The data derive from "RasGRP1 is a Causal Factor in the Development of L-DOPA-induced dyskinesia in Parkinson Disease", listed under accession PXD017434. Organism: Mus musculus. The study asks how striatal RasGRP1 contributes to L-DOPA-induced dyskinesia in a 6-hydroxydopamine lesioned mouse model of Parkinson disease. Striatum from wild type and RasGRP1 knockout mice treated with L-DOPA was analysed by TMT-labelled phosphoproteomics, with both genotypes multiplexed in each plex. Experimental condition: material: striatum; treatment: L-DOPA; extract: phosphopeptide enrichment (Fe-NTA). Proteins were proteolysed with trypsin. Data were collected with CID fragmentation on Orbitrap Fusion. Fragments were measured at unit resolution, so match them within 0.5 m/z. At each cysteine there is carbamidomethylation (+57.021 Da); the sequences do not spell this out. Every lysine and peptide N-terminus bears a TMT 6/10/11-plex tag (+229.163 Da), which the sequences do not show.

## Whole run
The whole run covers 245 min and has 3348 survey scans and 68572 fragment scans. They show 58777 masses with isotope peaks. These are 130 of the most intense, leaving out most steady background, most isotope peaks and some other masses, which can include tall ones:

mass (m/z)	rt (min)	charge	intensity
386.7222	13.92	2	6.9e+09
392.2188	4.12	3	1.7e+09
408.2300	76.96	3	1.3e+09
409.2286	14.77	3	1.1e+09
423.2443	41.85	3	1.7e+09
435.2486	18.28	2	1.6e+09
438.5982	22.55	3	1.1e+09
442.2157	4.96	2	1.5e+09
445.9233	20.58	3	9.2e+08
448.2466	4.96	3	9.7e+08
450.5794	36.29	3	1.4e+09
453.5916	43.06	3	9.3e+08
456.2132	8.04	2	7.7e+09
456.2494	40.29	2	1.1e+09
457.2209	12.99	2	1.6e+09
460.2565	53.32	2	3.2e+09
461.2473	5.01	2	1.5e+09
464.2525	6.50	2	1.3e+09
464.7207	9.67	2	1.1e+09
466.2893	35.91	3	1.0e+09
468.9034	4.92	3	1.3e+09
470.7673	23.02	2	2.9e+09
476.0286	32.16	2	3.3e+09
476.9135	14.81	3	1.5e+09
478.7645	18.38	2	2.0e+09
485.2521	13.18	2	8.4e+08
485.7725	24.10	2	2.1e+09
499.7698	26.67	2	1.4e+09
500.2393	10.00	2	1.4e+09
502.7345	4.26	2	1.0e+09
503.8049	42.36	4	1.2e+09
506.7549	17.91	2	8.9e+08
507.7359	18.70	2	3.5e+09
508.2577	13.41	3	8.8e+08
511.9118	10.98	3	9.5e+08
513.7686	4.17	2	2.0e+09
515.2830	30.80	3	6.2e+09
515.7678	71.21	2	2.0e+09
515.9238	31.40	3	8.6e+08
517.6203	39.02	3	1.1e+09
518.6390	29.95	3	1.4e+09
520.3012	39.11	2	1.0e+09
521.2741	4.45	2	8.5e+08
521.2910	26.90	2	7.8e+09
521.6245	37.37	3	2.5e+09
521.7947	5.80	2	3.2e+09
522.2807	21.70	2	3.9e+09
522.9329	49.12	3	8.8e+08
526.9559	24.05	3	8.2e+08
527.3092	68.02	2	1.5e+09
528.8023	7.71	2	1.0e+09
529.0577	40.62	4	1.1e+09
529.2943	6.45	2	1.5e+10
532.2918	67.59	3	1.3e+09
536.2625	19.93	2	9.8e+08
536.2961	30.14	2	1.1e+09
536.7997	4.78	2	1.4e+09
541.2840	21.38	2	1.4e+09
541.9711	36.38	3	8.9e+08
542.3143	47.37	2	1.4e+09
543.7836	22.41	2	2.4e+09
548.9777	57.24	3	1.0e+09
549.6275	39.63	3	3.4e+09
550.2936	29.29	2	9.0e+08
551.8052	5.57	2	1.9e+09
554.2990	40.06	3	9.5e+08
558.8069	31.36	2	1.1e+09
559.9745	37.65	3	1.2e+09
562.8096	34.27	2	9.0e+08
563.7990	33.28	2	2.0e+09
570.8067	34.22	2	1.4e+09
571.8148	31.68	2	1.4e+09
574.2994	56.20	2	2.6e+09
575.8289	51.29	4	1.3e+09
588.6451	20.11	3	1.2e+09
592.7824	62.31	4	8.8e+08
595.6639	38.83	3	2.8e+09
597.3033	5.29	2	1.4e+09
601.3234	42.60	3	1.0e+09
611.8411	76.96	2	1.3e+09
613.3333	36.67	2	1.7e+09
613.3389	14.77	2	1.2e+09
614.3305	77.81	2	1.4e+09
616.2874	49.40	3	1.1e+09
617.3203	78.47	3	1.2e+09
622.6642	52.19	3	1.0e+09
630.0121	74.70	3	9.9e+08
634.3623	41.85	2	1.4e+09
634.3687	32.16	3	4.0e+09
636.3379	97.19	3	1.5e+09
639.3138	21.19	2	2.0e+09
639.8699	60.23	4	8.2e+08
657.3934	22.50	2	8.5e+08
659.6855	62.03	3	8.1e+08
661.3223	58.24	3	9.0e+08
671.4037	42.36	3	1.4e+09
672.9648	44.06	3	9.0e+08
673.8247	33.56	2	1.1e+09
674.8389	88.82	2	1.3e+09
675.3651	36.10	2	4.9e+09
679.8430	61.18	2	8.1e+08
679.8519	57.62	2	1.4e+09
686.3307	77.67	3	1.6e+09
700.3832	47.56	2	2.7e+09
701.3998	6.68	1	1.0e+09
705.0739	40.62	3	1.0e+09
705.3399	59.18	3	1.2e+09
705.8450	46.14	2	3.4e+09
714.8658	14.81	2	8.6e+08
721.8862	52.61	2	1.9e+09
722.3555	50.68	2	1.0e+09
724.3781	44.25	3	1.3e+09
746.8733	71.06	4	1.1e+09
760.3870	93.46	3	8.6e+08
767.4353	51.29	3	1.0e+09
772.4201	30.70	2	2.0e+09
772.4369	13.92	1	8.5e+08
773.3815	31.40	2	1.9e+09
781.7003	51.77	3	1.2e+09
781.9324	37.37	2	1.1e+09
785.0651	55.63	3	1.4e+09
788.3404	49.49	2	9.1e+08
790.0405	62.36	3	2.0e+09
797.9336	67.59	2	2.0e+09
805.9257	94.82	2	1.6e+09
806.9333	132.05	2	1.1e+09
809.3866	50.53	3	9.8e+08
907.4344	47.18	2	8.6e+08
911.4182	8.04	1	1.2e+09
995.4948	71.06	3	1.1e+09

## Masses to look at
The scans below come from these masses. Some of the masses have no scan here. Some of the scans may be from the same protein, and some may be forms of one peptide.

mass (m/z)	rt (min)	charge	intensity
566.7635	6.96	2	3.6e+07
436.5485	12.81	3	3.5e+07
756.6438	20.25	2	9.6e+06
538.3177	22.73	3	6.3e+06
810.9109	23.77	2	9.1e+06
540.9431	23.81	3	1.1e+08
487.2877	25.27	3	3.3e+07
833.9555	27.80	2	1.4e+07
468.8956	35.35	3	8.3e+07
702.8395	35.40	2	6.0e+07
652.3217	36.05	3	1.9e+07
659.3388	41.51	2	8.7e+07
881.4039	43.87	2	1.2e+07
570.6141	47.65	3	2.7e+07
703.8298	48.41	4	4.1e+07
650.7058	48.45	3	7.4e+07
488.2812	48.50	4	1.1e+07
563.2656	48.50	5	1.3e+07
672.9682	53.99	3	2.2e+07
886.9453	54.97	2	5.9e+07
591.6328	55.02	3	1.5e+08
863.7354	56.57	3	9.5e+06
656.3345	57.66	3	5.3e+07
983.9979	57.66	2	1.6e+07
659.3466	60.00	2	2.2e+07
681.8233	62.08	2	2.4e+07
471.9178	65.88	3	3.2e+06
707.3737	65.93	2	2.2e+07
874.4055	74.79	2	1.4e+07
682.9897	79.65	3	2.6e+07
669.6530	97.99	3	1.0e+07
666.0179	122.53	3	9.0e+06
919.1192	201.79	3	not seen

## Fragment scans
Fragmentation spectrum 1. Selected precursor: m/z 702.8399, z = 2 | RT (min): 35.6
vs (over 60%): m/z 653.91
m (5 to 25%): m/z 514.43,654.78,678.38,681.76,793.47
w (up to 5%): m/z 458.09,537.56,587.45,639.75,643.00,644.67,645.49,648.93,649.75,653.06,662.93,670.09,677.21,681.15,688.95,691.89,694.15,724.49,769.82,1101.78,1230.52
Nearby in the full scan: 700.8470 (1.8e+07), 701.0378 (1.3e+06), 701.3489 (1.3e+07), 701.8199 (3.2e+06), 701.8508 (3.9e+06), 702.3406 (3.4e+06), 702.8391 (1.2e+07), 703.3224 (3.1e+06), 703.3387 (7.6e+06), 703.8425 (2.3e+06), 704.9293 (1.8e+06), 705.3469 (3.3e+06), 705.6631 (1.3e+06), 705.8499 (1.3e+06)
Call: VEEHS(+79.97)PLER (0.99)
Explained peaks: 514.43 y4; 653.91 parent-H3PO4++; 681.76 y5; 694.15 parent-H2O++; 724.49 b4; 793.47 b5-H3PO4; 1230.52 b8

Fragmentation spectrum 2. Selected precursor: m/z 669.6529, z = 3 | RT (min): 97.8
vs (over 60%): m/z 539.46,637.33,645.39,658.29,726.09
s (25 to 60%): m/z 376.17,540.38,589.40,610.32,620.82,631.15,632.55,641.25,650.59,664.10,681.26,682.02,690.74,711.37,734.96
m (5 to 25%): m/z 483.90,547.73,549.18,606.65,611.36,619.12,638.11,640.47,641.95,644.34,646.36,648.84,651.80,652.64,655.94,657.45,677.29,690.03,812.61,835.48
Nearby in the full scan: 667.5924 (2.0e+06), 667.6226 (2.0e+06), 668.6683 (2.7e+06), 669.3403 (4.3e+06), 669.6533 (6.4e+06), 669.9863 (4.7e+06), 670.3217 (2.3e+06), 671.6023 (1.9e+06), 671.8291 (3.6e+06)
Call: S(+79.97)WHDMQTTTAYK (0.60); alternatively SWHDMQT(+79.97)TTAYK (0.35)
The fragments leave the site open.
Explained peaks (best match): 376.17 y1; 483.90 b5++; 539.46 y2; 540.38 y2 M+1; 547.73 b6++; 549.18 b7-H3PO4++; 610.32 y3; 611.36 y3 M+1; 637.33 parent-H3PO4+++; 644.34 y9++; 648.84 b8++; 650.59 b9-H3PO4++; 711.37 y4; 734.96 b10++; 812.61 y5; 835.48 b4

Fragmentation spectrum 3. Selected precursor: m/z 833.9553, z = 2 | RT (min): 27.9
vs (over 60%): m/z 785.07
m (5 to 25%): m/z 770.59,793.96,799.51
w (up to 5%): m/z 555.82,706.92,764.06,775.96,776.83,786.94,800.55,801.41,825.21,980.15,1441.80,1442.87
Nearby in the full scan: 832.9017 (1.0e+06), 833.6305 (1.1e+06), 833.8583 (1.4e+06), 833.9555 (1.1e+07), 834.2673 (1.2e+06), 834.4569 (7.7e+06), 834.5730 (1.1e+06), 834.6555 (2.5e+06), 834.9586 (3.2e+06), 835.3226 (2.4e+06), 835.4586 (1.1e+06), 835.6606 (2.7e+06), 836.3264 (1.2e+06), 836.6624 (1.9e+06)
Call: GKGS(+79.97)PQAQTVR (0.60)
Explained peaks: 770.59 b4-H3PO4; 785.07 parent-H3PO4++; 799.51 y7; 800.55 y7 M+1; 825.21 parent-H2O++

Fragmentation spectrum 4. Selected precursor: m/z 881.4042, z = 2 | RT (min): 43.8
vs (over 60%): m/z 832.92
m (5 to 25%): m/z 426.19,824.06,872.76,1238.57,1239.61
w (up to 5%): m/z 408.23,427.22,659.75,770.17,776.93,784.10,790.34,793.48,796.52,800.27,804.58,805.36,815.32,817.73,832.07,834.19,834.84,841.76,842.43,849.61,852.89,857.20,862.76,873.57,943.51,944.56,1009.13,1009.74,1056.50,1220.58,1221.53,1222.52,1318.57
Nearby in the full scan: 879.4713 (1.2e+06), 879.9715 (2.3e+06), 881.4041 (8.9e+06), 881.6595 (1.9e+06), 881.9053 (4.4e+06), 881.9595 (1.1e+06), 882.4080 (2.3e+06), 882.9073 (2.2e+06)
Call: SQPGAEGSPES(+79.97)PPGR (0.85)
Explained peaks: 426.19 y4; 872.76 parent-H2O++; 1220.58 y12; 1221.53 y12 M+1; 1238.57 b11-H3PO4

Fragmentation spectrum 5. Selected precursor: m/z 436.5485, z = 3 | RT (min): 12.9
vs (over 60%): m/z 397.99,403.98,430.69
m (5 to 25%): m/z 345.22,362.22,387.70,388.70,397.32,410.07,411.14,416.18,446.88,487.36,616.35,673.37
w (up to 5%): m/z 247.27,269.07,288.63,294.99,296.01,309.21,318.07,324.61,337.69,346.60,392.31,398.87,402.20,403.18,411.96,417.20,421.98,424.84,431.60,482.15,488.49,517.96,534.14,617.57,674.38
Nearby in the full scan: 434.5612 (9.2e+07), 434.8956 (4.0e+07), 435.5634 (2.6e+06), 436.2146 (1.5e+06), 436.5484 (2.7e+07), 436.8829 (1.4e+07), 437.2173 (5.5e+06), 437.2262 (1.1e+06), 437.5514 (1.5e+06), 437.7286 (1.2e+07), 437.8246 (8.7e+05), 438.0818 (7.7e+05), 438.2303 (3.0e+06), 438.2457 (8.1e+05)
Call: S(+79.97)HTGEAAAVR (0.95)
Explained peaks: 345.22 y3; 362.22 b5-H3PO4++; 387.70 y8++; 397.99 b6-H3PO4++; 403.98 parent-H3PO4+++; 411.14 b5++; 416.18 y4; 417.20 y4 M+1; 430.69 parent-H2O+++; 487.36 y5; 488.49 y5 M+1; 534.14 b2; 616.35 y6; 673.37 y7

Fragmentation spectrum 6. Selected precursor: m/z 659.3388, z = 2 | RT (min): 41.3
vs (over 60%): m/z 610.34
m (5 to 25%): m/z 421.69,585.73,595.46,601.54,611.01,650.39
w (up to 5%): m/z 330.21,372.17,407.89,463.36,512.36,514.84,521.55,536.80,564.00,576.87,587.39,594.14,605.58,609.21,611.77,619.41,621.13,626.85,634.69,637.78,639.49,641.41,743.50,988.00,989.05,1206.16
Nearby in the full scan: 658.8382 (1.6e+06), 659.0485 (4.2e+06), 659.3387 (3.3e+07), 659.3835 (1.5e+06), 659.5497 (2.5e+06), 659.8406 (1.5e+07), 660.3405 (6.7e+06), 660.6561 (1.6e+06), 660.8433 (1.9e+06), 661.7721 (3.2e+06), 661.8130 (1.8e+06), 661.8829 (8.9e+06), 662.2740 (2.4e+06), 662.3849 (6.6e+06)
Call: no peptide assigned

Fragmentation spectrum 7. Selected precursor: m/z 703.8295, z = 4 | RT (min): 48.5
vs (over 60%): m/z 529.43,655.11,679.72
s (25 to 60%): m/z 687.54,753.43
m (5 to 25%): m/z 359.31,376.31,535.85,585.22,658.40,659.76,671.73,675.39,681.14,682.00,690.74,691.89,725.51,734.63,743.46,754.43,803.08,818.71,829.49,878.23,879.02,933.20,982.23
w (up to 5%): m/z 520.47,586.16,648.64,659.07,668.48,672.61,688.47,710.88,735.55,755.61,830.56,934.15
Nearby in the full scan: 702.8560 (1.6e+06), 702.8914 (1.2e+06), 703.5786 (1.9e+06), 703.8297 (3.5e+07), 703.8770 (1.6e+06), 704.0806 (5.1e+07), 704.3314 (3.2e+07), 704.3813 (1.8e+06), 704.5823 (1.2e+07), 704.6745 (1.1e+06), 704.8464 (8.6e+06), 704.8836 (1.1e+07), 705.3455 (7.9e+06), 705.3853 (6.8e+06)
Call: EPEPAPPYHS(+79.97)PEDSRDHADK (0.90)
Explained peaks: 376.31 y1; 529.43 y7++; 535.85 y12-H3PO4+++; 585.22 b3; 586.16 b3 M+1; 655.11 y14+++; 659.07 b10-H3PO4++; 679.72 parent-H3PO4++++; 687.54 y15+++; 734.63 y11-H3PO4++; 753.43 b5; 754.43 b5 M+1; 803.08 y12-H3PO4++; 829.49 b13-H3PO4++; 878.23 b13++

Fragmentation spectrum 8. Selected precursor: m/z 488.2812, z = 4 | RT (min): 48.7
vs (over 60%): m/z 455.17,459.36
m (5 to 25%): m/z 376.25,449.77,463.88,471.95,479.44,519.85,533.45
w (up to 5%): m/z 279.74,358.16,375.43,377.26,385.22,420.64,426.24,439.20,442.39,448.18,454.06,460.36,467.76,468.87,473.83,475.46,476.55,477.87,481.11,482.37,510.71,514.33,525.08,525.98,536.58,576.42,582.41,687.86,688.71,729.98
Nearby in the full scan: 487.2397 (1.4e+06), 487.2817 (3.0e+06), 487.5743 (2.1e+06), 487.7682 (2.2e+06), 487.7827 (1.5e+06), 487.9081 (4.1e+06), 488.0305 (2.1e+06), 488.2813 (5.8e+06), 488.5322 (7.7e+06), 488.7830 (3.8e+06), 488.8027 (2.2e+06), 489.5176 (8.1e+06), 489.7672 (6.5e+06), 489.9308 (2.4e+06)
Call: QPPKSS(+79.97)PNTVK (0.85); alternatively QPPKS(+79.97)SPNTVK (0.15)
The fragments leave the site open.
Explained peaks (best match): 376.25 y1; 377.26 y1 M+1; 455.17 b2; 463.88 parent-H3PO4++++; 475.46 y2; 533.45 b6-H3PO4++; 687.86 b8++

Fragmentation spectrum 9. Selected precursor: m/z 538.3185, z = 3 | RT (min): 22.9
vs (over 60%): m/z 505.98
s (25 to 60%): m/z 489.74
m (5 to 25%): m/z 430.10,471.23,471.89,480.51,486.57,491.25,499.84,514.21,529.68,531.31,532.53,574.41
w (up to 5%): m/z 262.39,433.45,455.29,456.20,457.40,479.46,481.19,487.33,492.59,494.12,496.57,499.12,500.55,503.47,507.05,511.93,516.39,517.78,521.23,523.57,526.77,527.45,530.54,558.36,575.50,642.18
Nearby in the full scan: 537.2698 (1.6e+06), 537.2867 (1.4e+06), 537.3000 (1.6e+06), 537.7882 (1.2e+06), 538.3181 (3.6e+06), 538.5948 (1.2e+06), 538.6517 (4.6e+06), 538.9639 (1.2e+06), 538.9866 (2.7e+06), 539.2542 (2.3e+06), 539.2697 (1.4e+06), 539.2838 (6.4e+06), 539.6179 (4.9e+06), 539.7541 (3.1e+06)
Call: unidentified

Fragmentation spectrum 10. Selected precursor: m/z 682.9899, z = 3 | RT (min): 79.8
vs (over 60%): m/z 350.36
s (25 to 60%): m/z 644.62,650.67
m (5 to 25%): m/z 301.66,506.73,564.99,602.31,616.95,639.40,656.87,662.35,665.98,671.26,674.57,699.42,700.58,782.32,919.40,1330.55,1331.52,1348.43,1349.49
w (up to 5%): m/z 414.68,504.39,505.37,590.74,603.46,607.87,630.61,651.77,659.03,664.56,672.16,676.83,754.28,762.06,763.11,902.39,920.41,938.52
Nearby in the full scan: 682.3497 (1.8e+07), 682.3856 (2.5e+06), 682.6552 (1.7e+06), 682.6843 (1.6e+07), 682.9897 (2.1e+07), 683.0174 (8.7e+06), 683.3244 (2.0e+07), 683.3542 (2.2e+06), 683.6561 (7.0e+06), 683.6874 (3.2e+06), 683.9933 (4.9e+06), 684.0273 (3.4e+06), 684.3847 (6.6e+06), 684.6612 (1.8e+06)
Call: GTSQVS(+79.97)S(+79.97)PSQPPEK (0.30); alternatively GTS(+79.97)QVSS(+79.97)PSQPPEK (0.25); alternatively GT(+79.97)SQVSS(+79.97)PSQPPEK (0.15); alternatively GTS(+79.97)QVS(+79.97)SPSQPPEK (0.05)
The fragments leave the site open.
Explained peaks (best match): 301.66 y3++; 350.36 y4++; 505.37 y2; 602.31 y3; 650.67 parent-H3PO4+++; 665.98 b10-H2O++; 699.42 y4; 700.58 y4 M+1; 938.52 b7-H3PO4; 1330.55 b10-H2O; 1348.43 b10; 1349.49 b10 M+1

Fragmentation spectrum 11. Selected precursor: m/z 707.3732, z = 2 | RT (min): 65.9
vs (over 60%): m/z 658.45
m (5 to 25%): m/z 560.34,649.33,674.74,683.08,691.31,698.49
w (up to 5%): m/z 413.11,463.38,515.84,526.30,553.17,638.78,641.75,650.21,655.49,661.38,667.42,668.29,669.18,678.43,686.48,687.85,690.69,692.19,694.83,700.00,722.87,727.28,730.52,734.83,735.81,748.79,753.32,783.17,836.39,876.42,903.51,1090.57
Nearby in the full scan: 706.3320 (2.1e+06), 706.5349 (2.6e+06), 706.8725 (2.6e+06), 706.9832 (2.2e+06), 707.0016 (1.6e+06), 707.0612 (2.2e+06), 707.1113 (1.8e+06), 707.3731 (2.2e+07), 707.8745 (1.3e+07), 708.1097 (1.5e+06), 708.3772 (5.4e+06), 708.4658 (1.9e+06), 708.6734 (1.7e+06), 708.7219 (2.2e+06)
Call: GGS(+79.97)LETPSK (0.99)
Explained peaks: 413.11 b3-H3PO4; 526.30 b4-H3PO4; 560.34 y3; 655.49 b5-H3PO4; 658.45 parent-H3PO4++; 661.38 y4; 698.49 parent-H2O++; 753.32 b5; 836.39 b6-H2O; 903.51 y6

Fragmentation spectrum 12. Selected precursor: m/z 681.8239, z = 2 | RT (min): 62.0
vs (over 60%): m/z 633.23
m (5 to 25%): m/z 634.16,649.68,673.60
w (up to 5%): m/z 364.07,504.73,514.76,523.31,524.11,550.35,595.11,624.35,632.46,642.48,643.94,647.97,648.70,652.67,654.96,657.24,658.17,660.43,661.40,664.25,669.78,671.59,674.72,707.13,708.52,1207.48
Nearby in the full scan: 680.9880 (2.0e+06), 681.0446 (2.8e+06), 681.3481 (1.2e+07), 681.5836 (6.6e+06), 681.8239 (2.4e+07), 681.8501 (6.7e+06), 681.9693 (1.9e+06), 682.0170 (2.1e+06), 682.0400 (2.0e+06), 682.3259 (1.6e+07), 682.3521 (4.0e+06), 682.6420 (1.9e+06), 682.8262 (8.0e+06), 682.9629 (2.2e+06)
Call: SHS(+79.97)FGYSIR (0.30); alternatively S(+79.97)HSFGYSIR (0.25); alternatively SHSFGY(+79.97)SIR (0.20); alternatively SHSFGYS(+79.97)IR (0.10)
The fragments leave the site open.
Explained peaks (best match): 523.31 b3-H3PO4; 633.23 parent-H3PO4++

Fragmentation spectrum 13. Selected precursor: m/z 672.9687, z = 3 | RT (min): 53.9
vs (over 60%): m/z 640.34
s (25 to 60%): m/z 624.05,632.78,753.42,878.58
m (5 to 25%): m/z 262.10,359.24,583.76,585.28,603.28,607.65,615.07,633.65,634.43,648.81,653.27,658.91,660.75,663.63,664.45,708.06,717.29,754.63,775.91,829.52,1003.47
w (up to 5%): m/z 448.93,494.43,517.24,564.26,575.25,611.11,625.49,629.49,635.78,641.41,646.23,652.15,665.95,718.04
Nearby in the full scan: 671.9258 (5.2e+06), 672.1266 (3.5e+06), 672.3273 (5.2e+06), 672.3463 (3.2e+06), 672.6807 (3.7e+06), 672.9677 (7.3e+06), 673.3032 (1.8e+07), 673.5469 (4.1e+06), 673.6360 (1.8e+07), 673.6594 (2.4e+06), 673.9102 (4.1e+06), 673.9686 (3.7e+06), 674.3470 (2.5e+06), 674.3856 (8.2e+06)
Compared with scan 7, the neutral mass is about 795.40 Da lighter. Shared peaks include that scan's b3, b5 and b13++.
Call: EPEPAPPYHS(+79.97)PEDSR (0.75); alternatively EPEPAPPY(+79.97)HSPEDSR (0.20)
The fragments leave the site open.
Explained peaks (best match): 262.10 y2; 359.24 b1; 575.25 y9-H2O++; 583.76 y10-H3PO4++; 585.28 b3; 603.28 y5; 624.05 b9++ or y10-H2O++; 632.78 y10++; 640.34 parent-H3PO4+++; 658.91 b10-H3PO4++; 717.29 y12++; 753.42 b5; 829.52 b13-H3PO4++; 878.58 b13++

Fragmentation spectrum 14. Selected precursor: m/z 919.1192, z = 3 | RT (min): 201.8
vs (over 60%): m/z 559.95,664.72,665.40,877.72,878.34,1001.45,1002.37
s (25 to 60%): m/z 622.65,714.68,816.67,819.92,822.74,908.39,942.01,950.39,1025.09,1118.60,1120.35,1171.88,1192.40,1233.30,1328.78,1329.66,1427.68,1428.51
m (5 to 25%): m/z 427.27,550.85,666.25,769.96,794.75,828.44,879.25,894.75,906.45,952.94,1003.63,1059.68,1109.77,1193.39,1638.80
Call: QS(+79.97)SFEIPDDVPLPAGWEMAK (0.50); alternatively QSS(+79.97)FEIPDDVPLPAGWEMAK (0.40)
The fragments leave the site open.
Explained peaks (best match): 427.27 b2-H3PO4; 559.95 y8++; 664.72 y10++ or b9++; 714.68 y11++ or b10++; 878.34 y14++; 950.39 y6; 1001.45 b6; 1002.37 b6 M+1; 1003.63 y7-H2O; 1025.09 b16++; 1118.60 y8; 1328.78 y10; 1329.66 y10 M+1; 1427.68 b10

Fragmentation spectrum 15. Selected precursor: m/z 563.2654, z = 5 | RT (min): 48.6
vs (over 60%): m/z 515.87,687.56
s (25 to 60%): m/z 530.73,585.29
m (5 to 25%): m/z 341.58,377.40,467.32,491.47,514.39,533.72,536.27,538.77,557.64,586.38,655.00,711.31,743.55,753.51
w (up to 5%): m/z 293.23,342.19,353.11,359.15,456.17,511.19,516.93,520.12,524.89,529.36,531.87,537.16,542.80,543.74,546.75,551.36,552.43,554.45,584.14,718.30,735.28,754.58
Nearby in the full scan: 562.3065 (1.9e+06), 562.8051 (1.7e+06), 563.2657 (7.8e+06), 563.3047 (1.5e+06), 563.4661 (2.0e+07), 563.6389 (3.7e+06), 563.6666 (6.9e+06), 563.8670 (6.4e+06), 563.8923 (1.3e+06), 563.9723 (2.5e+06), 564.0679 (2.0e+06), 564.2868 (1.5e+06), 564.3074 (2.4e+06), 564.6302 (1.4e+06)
The same neutral mass as scan 7, in a different charge state and at about the same time. Shared peaks include scan 7's b3, b5 and y15+++.
Call: EPEPAPPYHS(+79.97)PEDSRDHADK (0.70); alternatively EPEPAPPY(+79.97)HSPEDSRDHADK (0.20); alternatively EPEPAPPYHSPEDS(+79.97)RDHADK (0.05)
The fragments leave the site open.
Explained peaks (best match): 491.47 y2; 585.29 b3; 586.38 b3 M+1; 655.00 y15-H3PO4+++ or y14+++; 687.56 y15+++; 743.55 y17+++; 753.51 b5; 754.58 b5 M+1

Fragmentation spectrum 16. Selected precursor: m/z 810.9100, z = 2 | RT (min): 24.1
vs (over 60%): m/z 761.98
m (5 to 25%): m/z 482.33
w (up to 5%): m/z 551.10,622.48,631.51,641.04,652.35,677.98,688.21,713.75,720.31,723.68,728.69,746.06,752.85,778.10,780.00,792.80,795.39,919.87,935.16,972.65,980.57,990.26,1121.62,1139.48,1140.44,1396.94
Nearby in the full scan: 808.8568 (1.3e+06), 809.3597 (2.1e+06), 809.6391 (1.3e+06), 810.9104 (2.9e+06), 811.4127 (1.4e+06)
Call: HDS(+79.97)PEDVKR (0.95)
Explained peaks: 482.33 b2; 551.10 b3-H3PO4; 723.68 b8++; 761.98 parent-H3PO4++; 1139.48 y7; 1140.44 y7 M+1

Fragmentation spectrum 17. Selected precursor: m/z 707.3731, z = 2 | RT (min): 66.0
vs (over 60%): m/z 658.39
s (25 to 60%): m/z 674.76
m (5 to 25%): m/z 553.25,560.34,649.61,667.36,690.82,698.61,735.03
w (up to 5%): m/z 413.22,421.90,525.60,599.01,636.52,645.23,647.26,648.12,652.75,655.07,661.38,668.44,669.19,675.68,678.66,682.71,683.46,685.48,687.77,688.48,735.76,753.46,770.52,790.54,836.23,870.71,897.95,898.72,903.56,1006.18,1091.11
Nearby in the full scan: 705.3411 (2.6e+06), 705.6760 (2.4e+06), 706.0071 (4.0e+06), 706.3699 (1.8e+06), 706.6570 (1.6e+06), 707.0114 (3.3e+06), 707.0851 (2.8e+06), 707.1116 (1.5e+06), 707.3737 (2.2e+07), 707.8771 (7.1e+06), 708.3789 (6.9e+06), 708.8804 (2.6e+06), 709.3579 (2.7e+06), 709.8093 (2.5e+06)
Same precursor as scan 11 and at about the same time. The peaks in common include that scan's b5, y3, y4 and y6.
Call: GGS(+79.97)LETPSK (0.98)
Explained peaks: 413.22 b3-H3PO4; 560.34 y3; 658.39 parent-H3PO4++; 661.38 y4; 698.61 parent-H2O++; 753.46 b5; 836.23 b6-H2O; 903.56 y6

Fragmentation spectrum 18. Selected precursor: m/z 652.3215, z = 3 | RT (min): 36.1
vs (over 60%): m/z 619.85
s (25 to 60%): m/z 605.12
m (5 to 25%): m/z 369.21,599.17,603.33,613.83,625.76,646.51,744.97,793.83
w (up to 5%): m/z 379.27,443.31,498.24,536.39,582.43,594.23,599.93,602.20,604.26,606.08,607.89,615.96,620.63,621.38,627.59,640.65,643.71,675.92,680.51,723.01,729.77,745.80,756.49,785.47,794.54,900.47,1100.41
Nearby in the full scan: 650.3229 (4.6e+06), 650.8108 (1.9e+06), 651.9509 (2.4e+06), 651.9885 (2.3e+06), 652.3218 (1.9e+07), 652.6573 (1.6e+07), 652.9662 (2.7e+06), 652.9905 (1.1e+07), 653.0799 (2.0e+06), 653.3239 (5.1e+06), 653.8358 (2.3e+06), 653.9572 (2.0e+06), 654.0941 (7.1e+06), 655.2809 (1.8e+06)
Call: KTS(+79.97)QSEEEEPPR (0.65); alternatively KT(+79.97)SQSEEEEPPR (0.25); alternatively KTSQS(+79.97)EEEEPPR (0.05)
The fragments leave the site open.
Explained peaks (best match): 369.21 y3; 619.85 parent-H3PO4+++; 646.51 parent-H2O+++; 744.97 b9-H3PO4++

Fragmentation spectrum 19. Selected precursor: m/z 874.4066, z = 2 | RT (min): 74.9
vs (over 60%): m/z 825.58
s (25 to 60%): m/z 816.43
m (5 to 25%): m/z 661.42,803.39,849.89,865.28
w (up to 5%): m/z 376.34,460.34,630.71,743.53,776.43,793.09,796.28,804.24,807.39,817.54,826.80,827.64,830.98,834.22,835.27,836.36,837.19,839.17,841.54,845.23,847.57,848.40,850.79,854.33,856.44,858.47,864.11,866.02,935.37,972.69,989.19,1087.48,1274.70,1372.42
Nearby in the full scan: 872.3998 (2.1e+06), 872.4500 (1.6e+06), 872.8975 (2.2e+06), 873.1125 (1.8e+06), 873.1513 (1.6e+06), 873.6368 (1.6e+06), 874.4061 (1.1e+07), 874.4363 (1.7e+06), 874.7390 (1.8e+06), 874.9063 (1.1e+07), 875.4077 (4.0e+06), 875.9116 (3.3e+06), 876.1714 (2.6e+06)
Call: TETS(+79.97)EDDLGDK (0.50); alternatively TET(+79.97)SEDDLGDK (0.45)
The fragments leave the site open.
Explained peaks (best match): 376.34 y1; 460.34 b2; 661.42 y4; 776.43 y5; 825.58 parent-H3PO4++; 1087.48 b7; 1274.70 b10-H3PO4; 1372.42 b10

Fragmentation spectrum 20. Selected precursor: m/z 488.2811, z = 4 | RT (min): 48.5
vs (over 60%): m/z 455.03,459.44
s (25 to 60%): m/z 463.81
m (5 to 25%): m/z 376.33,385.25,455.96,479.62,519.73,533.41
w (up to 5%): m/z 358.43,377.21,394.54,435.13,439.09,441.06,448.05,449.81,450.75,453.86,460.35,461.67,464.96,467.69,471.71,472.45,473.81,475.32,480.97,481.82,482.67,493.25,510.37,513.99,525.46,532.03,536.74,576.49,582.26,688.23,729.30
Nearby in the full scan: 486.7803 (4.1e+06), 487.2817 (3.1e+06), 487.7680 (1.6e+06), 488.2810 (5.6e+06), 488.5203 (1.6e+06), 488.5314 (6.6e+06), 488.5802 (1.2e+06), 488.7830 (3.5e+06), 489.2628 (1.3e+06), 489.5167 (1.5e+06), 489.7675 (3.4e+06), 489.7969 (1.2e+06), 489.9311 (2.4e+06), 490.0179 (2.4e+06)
Call: QPPKSS(+79.97)PNTVK (0.80); alternatively QPPKS(+79.97)SPNTVK (0.15)
The fragments leave the site open.
Explained peaks (best match): 376.33 y1; 377.21 y1 M+1; 455.03 b2 or b4++; 463.81 parent-H3PO4++++; 475.32 y2; 533.41 b6-H3PO4++; 576.49 y3

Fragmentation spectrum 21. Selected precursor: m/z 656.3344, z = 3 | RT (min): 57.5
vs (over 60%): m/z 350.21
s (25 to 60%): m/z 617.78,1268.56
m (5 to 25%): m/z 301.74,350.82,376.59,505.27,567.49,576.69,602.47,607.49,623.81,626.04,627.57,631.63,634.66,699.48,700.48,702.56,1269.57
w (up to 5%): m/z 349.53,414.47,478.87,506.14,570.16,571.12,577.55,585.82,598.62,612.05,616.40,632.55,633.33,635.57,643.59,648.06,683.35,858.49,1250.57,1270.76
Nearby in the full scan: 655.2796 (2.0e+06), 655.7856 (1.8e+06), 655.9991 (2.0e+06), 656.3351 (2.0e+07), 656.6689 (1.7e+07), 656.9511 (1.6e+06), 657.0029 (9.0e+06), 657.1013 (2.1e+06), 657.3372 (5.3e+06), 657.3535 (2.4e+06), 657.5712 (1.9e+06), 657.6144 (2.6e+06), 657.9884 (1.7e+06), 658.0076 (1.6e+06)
Call: GTSQVSS(+79.97)PSQPPEK (0.80); alternatively GTSQVS(+79.97)SPSQPPEK (0.15)
The fragments leave the site open.
Explained peaks (best match): 301.74 y3++; 350.21 y4++; 414.47 y5++; 505.27 y2; 585.82 b10-H3PO4++; 602.47 y3; 623.81 parent-H3PO4+++; 626.04 b10-H2O++; 633.33 y9++; 699.48 y4; 700.48 y4 M+1; 702.56 b5; 858.49 b7-H3PO4; 1250.57 b10-H2O; 1268.56 b10; 1269.57 b10 M+1

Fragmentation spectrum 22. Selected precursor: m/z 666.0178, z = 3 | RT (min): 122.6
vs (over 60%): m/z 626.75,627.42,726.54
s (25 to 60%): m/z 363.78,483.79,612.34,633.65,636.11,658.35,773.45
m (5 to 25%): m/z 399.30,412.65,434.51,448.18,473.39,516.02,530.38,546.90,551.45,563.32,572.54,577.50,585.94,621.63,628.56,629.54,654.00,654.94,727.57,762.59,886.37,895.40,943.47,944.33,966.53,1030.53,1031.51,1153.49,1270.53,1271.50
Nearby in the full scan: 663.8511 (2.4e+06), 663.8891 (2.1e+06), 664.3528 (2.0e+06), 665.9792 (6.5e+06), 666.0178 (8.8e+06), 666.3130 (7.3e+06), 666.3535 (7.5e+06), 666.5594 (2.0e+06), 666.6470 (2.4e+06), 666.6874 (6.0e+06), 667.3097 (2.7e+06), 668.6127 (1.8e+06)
Call: VVPHHSGSAPAPSS(+79.97)K (0.35); alternatively VVPHHSGSAPAPS(+79.97)SK (0.25); alternatively S(+79.97)AAESISESVPVGPK (0.15)
Explained peaks (best match): 399.30 y6-H3PO4++; 448.18 y6++; 483.79 y7++; 516.02 b8++; 546.90 y9-H2O++; 551.45 b9++; 612.34 y3-H2O; 633.65 parent-H3PO4+++; 886.37 b6; 895.40 y6; 943.47 b7; 944.33 b7 M+1; 966.53 y7; 1030.53 b8; 1031.51 b8 M+1

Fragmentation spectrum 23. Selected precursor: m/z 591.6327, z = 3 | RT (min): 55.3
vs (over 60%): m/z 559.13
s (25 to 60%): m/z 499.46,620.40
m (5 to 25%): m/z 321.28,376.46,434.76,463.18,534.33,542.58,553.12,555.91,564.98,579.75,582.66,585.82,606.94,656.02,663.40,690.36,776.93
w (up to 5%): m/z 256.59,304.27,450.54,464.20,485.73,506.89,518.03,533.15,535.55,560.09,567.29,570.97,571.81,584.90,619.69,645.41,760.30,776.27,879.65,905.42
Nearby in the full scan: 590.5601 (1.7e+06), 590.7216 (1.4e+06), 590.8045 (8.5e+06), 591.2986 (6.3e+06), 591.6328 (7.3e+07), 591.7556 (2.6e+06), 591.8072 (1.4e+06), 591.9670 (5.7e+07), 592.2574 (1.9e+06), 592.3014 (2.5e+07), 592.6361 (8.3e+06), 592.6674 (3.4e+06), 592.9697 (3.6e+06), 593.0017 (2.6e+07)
Call: GRS(+79.97)EEELEASK (0.99)
Explained peaks: 256.59 b3-H3PO4++; 321.28 b4-H3PO4++; 376.46 y1; 434.76 b5++; 450.54 b6-H3PO4++; 463.18 y2; 464.20 y2 M+1; 499.46 b6++; 506.89 b7-H3PO4++; 518.03 y7++; 534.33 y3; 555.91 b7++; 559.13 parent-H3PO4+++; 585.82 parent-H2O+++; 606.94 b9-H3PO4++; 620.40 b8++; 645.41 y4-H2O; 656.02 b9++; 663.40 y4; 690.36 b10-H2O++; 905.42 y6

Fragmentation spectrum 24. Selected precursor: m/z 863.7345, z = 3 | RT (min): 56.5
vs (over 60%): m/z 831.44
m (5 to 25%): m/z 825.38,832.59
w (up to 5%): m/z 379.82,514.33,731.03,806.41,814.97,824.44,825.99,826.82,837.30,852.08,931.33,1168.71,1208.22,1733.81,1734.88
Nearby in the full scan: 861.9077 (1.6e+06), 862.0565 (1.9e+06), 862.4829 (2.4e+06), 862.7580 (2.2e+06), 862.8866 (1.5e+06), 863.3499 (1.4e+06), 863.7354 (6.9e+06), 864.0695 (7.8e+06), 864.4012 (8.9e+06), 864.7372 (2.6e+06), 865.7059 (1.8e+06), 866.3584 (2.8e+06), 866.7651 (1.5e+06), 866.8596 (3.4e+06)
Call: unidentified

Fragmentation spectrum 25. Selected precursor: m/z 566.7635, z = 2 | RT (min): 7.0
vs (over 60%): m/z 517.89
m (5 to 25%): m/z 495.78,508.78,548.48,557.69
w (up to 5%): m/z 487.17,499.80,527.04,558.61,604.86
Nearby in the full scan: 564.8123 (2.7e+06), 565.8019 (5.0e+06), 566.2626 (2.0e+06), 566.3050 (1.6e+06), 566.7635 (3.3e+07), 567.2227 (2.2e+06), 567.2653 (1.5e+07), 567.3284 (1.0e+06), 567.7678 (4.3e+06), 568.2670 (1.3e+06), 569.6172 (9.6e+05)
Call: STS(+79.97)STGQR (0.20); alternatively S(+79.97)TSSTGQR (0.20); alternatively ST(+79.97)SSTGQR (0.10)
The fragments leave the site open.
Explained peaks (best match): 487.17 b3-H3PO4; 517.89 parent-H3PO4++; 557.69 parent-H2O++

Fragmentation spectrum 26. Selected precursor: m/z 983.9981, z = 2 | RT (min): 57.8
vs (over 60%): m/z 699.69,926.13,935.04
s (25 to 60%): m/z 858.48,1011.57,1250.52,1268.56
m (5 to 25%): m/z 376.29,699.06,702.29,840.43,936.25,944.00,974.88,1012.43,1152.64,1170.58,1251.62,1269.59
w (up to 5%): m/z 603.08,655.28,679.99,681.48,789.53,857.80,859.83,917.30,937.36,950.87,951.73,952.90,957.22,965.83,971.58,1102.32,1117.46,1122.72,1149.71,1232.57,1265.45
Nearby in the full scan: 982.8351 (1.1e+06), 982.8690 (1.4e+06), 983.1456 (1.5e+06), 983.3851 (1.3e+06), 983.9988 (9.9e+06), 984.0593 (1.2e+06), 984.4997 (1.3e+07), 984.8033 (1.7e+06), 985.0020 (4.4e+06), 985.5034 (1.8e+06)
Call: GTSQVSS(+79.97)PSQPPEK (0.95)
Explained peaks: 376.29 y1; 681.48 y4-H2O; 699.69 y4; 702.29 b5; 789.53 b6; 858.48 b7-H3PO4; 935.04 parent-H3PO4++; 974.88 parent-H2O++; 1011.57 y7; 1012.43 y7 M+1; 1170.58 b10-H3PO4; 1250.52 b10-H2O; 1265.45 y9; 1268.56 b10; 1269.59 b10 M+1

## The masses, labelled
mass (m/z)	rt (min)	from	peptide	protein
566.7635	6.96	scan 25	STS(+79.97)STGQR (only a guess)	Kcnq2, if the peptide is right
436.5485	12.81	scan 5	S(+79.97)HTGEAAAVR	Bcl2l13
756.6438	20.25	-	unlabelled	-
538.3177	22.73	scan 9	unlabelled	-
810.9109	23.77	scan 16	HDS(+79.97)PEDVKR	Stip1
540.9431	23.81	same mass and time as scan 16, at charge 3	HDS(+79.97)PEDVKR	Stip1
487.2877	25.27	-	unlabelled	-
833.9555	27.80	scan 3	GKGS(+79.97)PQAQTVR (uncertain)	Kcnq2, if the peptide is right
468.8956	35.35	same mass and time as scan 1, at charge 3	VEEHS(+79.97)PLER	Cacnb3
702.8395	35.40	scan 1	VEEHS(+79.97)PLER	Cacnb3
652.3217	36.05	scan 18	KTS(+79.97)QSEEEEPPR (site uncertain)	Mical3
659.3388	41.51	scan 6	unlabelled	-
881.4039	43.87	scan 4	SQPGAEGSPES(+79.97)PPGR	Chrm1
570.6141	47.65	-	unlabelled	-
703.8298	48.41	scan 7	EPEPAPPYHS(+79.97)PEDSRDHADK	Kcnq2
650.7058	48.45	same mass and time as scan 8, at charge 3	QPPKSS(+79.97)PNTVK (site uncertain)	Chrm1
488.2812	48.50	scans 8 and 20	QPPKSS(+79.97)PNTVK (site uncertain)	Chrm1
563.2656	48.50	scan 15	EPEPAPPYHS(+79.97)PEDSRDHADK (site uncertain)	Kcnq2
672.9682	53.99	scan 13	EPEPAPPYHS(+79.97)PEDSR (site uncertain)	Kcnq2
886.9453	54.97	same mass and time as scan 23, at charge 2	GRS(+79.97)EEELEASK	Mical3
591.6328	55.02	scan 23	GRS(+79.97)EEELEASK	Mical3
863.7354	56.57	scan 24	unlabelled	-
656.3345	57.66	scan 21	GTSQVSS(+79.97)PSQPPEK (site uncertain)	Mical3
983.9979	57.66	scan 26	GTSQVSS(+79.97)PSQPPEK	Mical3
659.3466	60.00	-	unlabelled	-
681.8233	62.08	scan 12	SHS(+79.97)FGYSIR (site uncertain)	Tpd52l1
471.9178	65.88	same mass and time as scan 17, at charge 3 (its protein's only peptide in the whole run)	GGS(+79.97)LETPSK	Ildr2 (rests on one peptide)
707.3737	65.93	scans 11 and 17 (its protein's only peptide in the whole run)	GGS(+79.97)LETPSK	Ildr2 (rests on one peptide)
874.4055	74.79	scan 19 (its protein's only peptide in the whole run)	TETS(+79.97)EDDLGDK (site uncertain)	Reep2 (rests on one peptide)
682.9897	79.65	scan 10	GTSQVS(+79.97)S(+79.97)PSQPPEK (only a guess)	Mical3, if the peptide is right
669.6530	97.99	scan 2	S(+79.97)WHDMQTTTAYK (site uncertain)	Tpd52l1
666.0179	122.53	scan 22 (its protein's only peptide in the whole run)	VVPHHSGSAPAPSS(+79.97)K (only a guess)	Hlx, if the peptide is right (rests on one peptide)
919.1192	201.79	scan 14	QS(+79.97)SFEIPDDVPLPAGWEMAK (site uncertain)	Yap1

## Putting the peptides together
- Scans 2 and 12: 2 peptides of Tpd52l1 protein (Tpd52l1, B2RUC1). These scans cover residues 86-97 and 130-138 of its 209 residues.
- Scans 4, 8 and 20: 2 peptides of Muscarinic acetylcholine receptor M1 (Chrm1, P12657). These scans cover residues 244-258 and 317-327 of its 460 residues.
- Scans 7, 13 and 15: 2 peptides of Potassium voltage-gated channel subfamily KQT member 2 (Kcnq2, Q9Z351). These scans cover residues 672-691 of its 759 residues. Scans 3 and 25 may belong here too.
- Scans 18, 21, 23 and 26: 3 peptides of [F-actin]-monooxygenase MICAL3 (Mical3, Q8CJ19). These scans cover residues 683-694, 975-985 and 1148-1161 of its 1993 residues. Scan 10 may belong here too.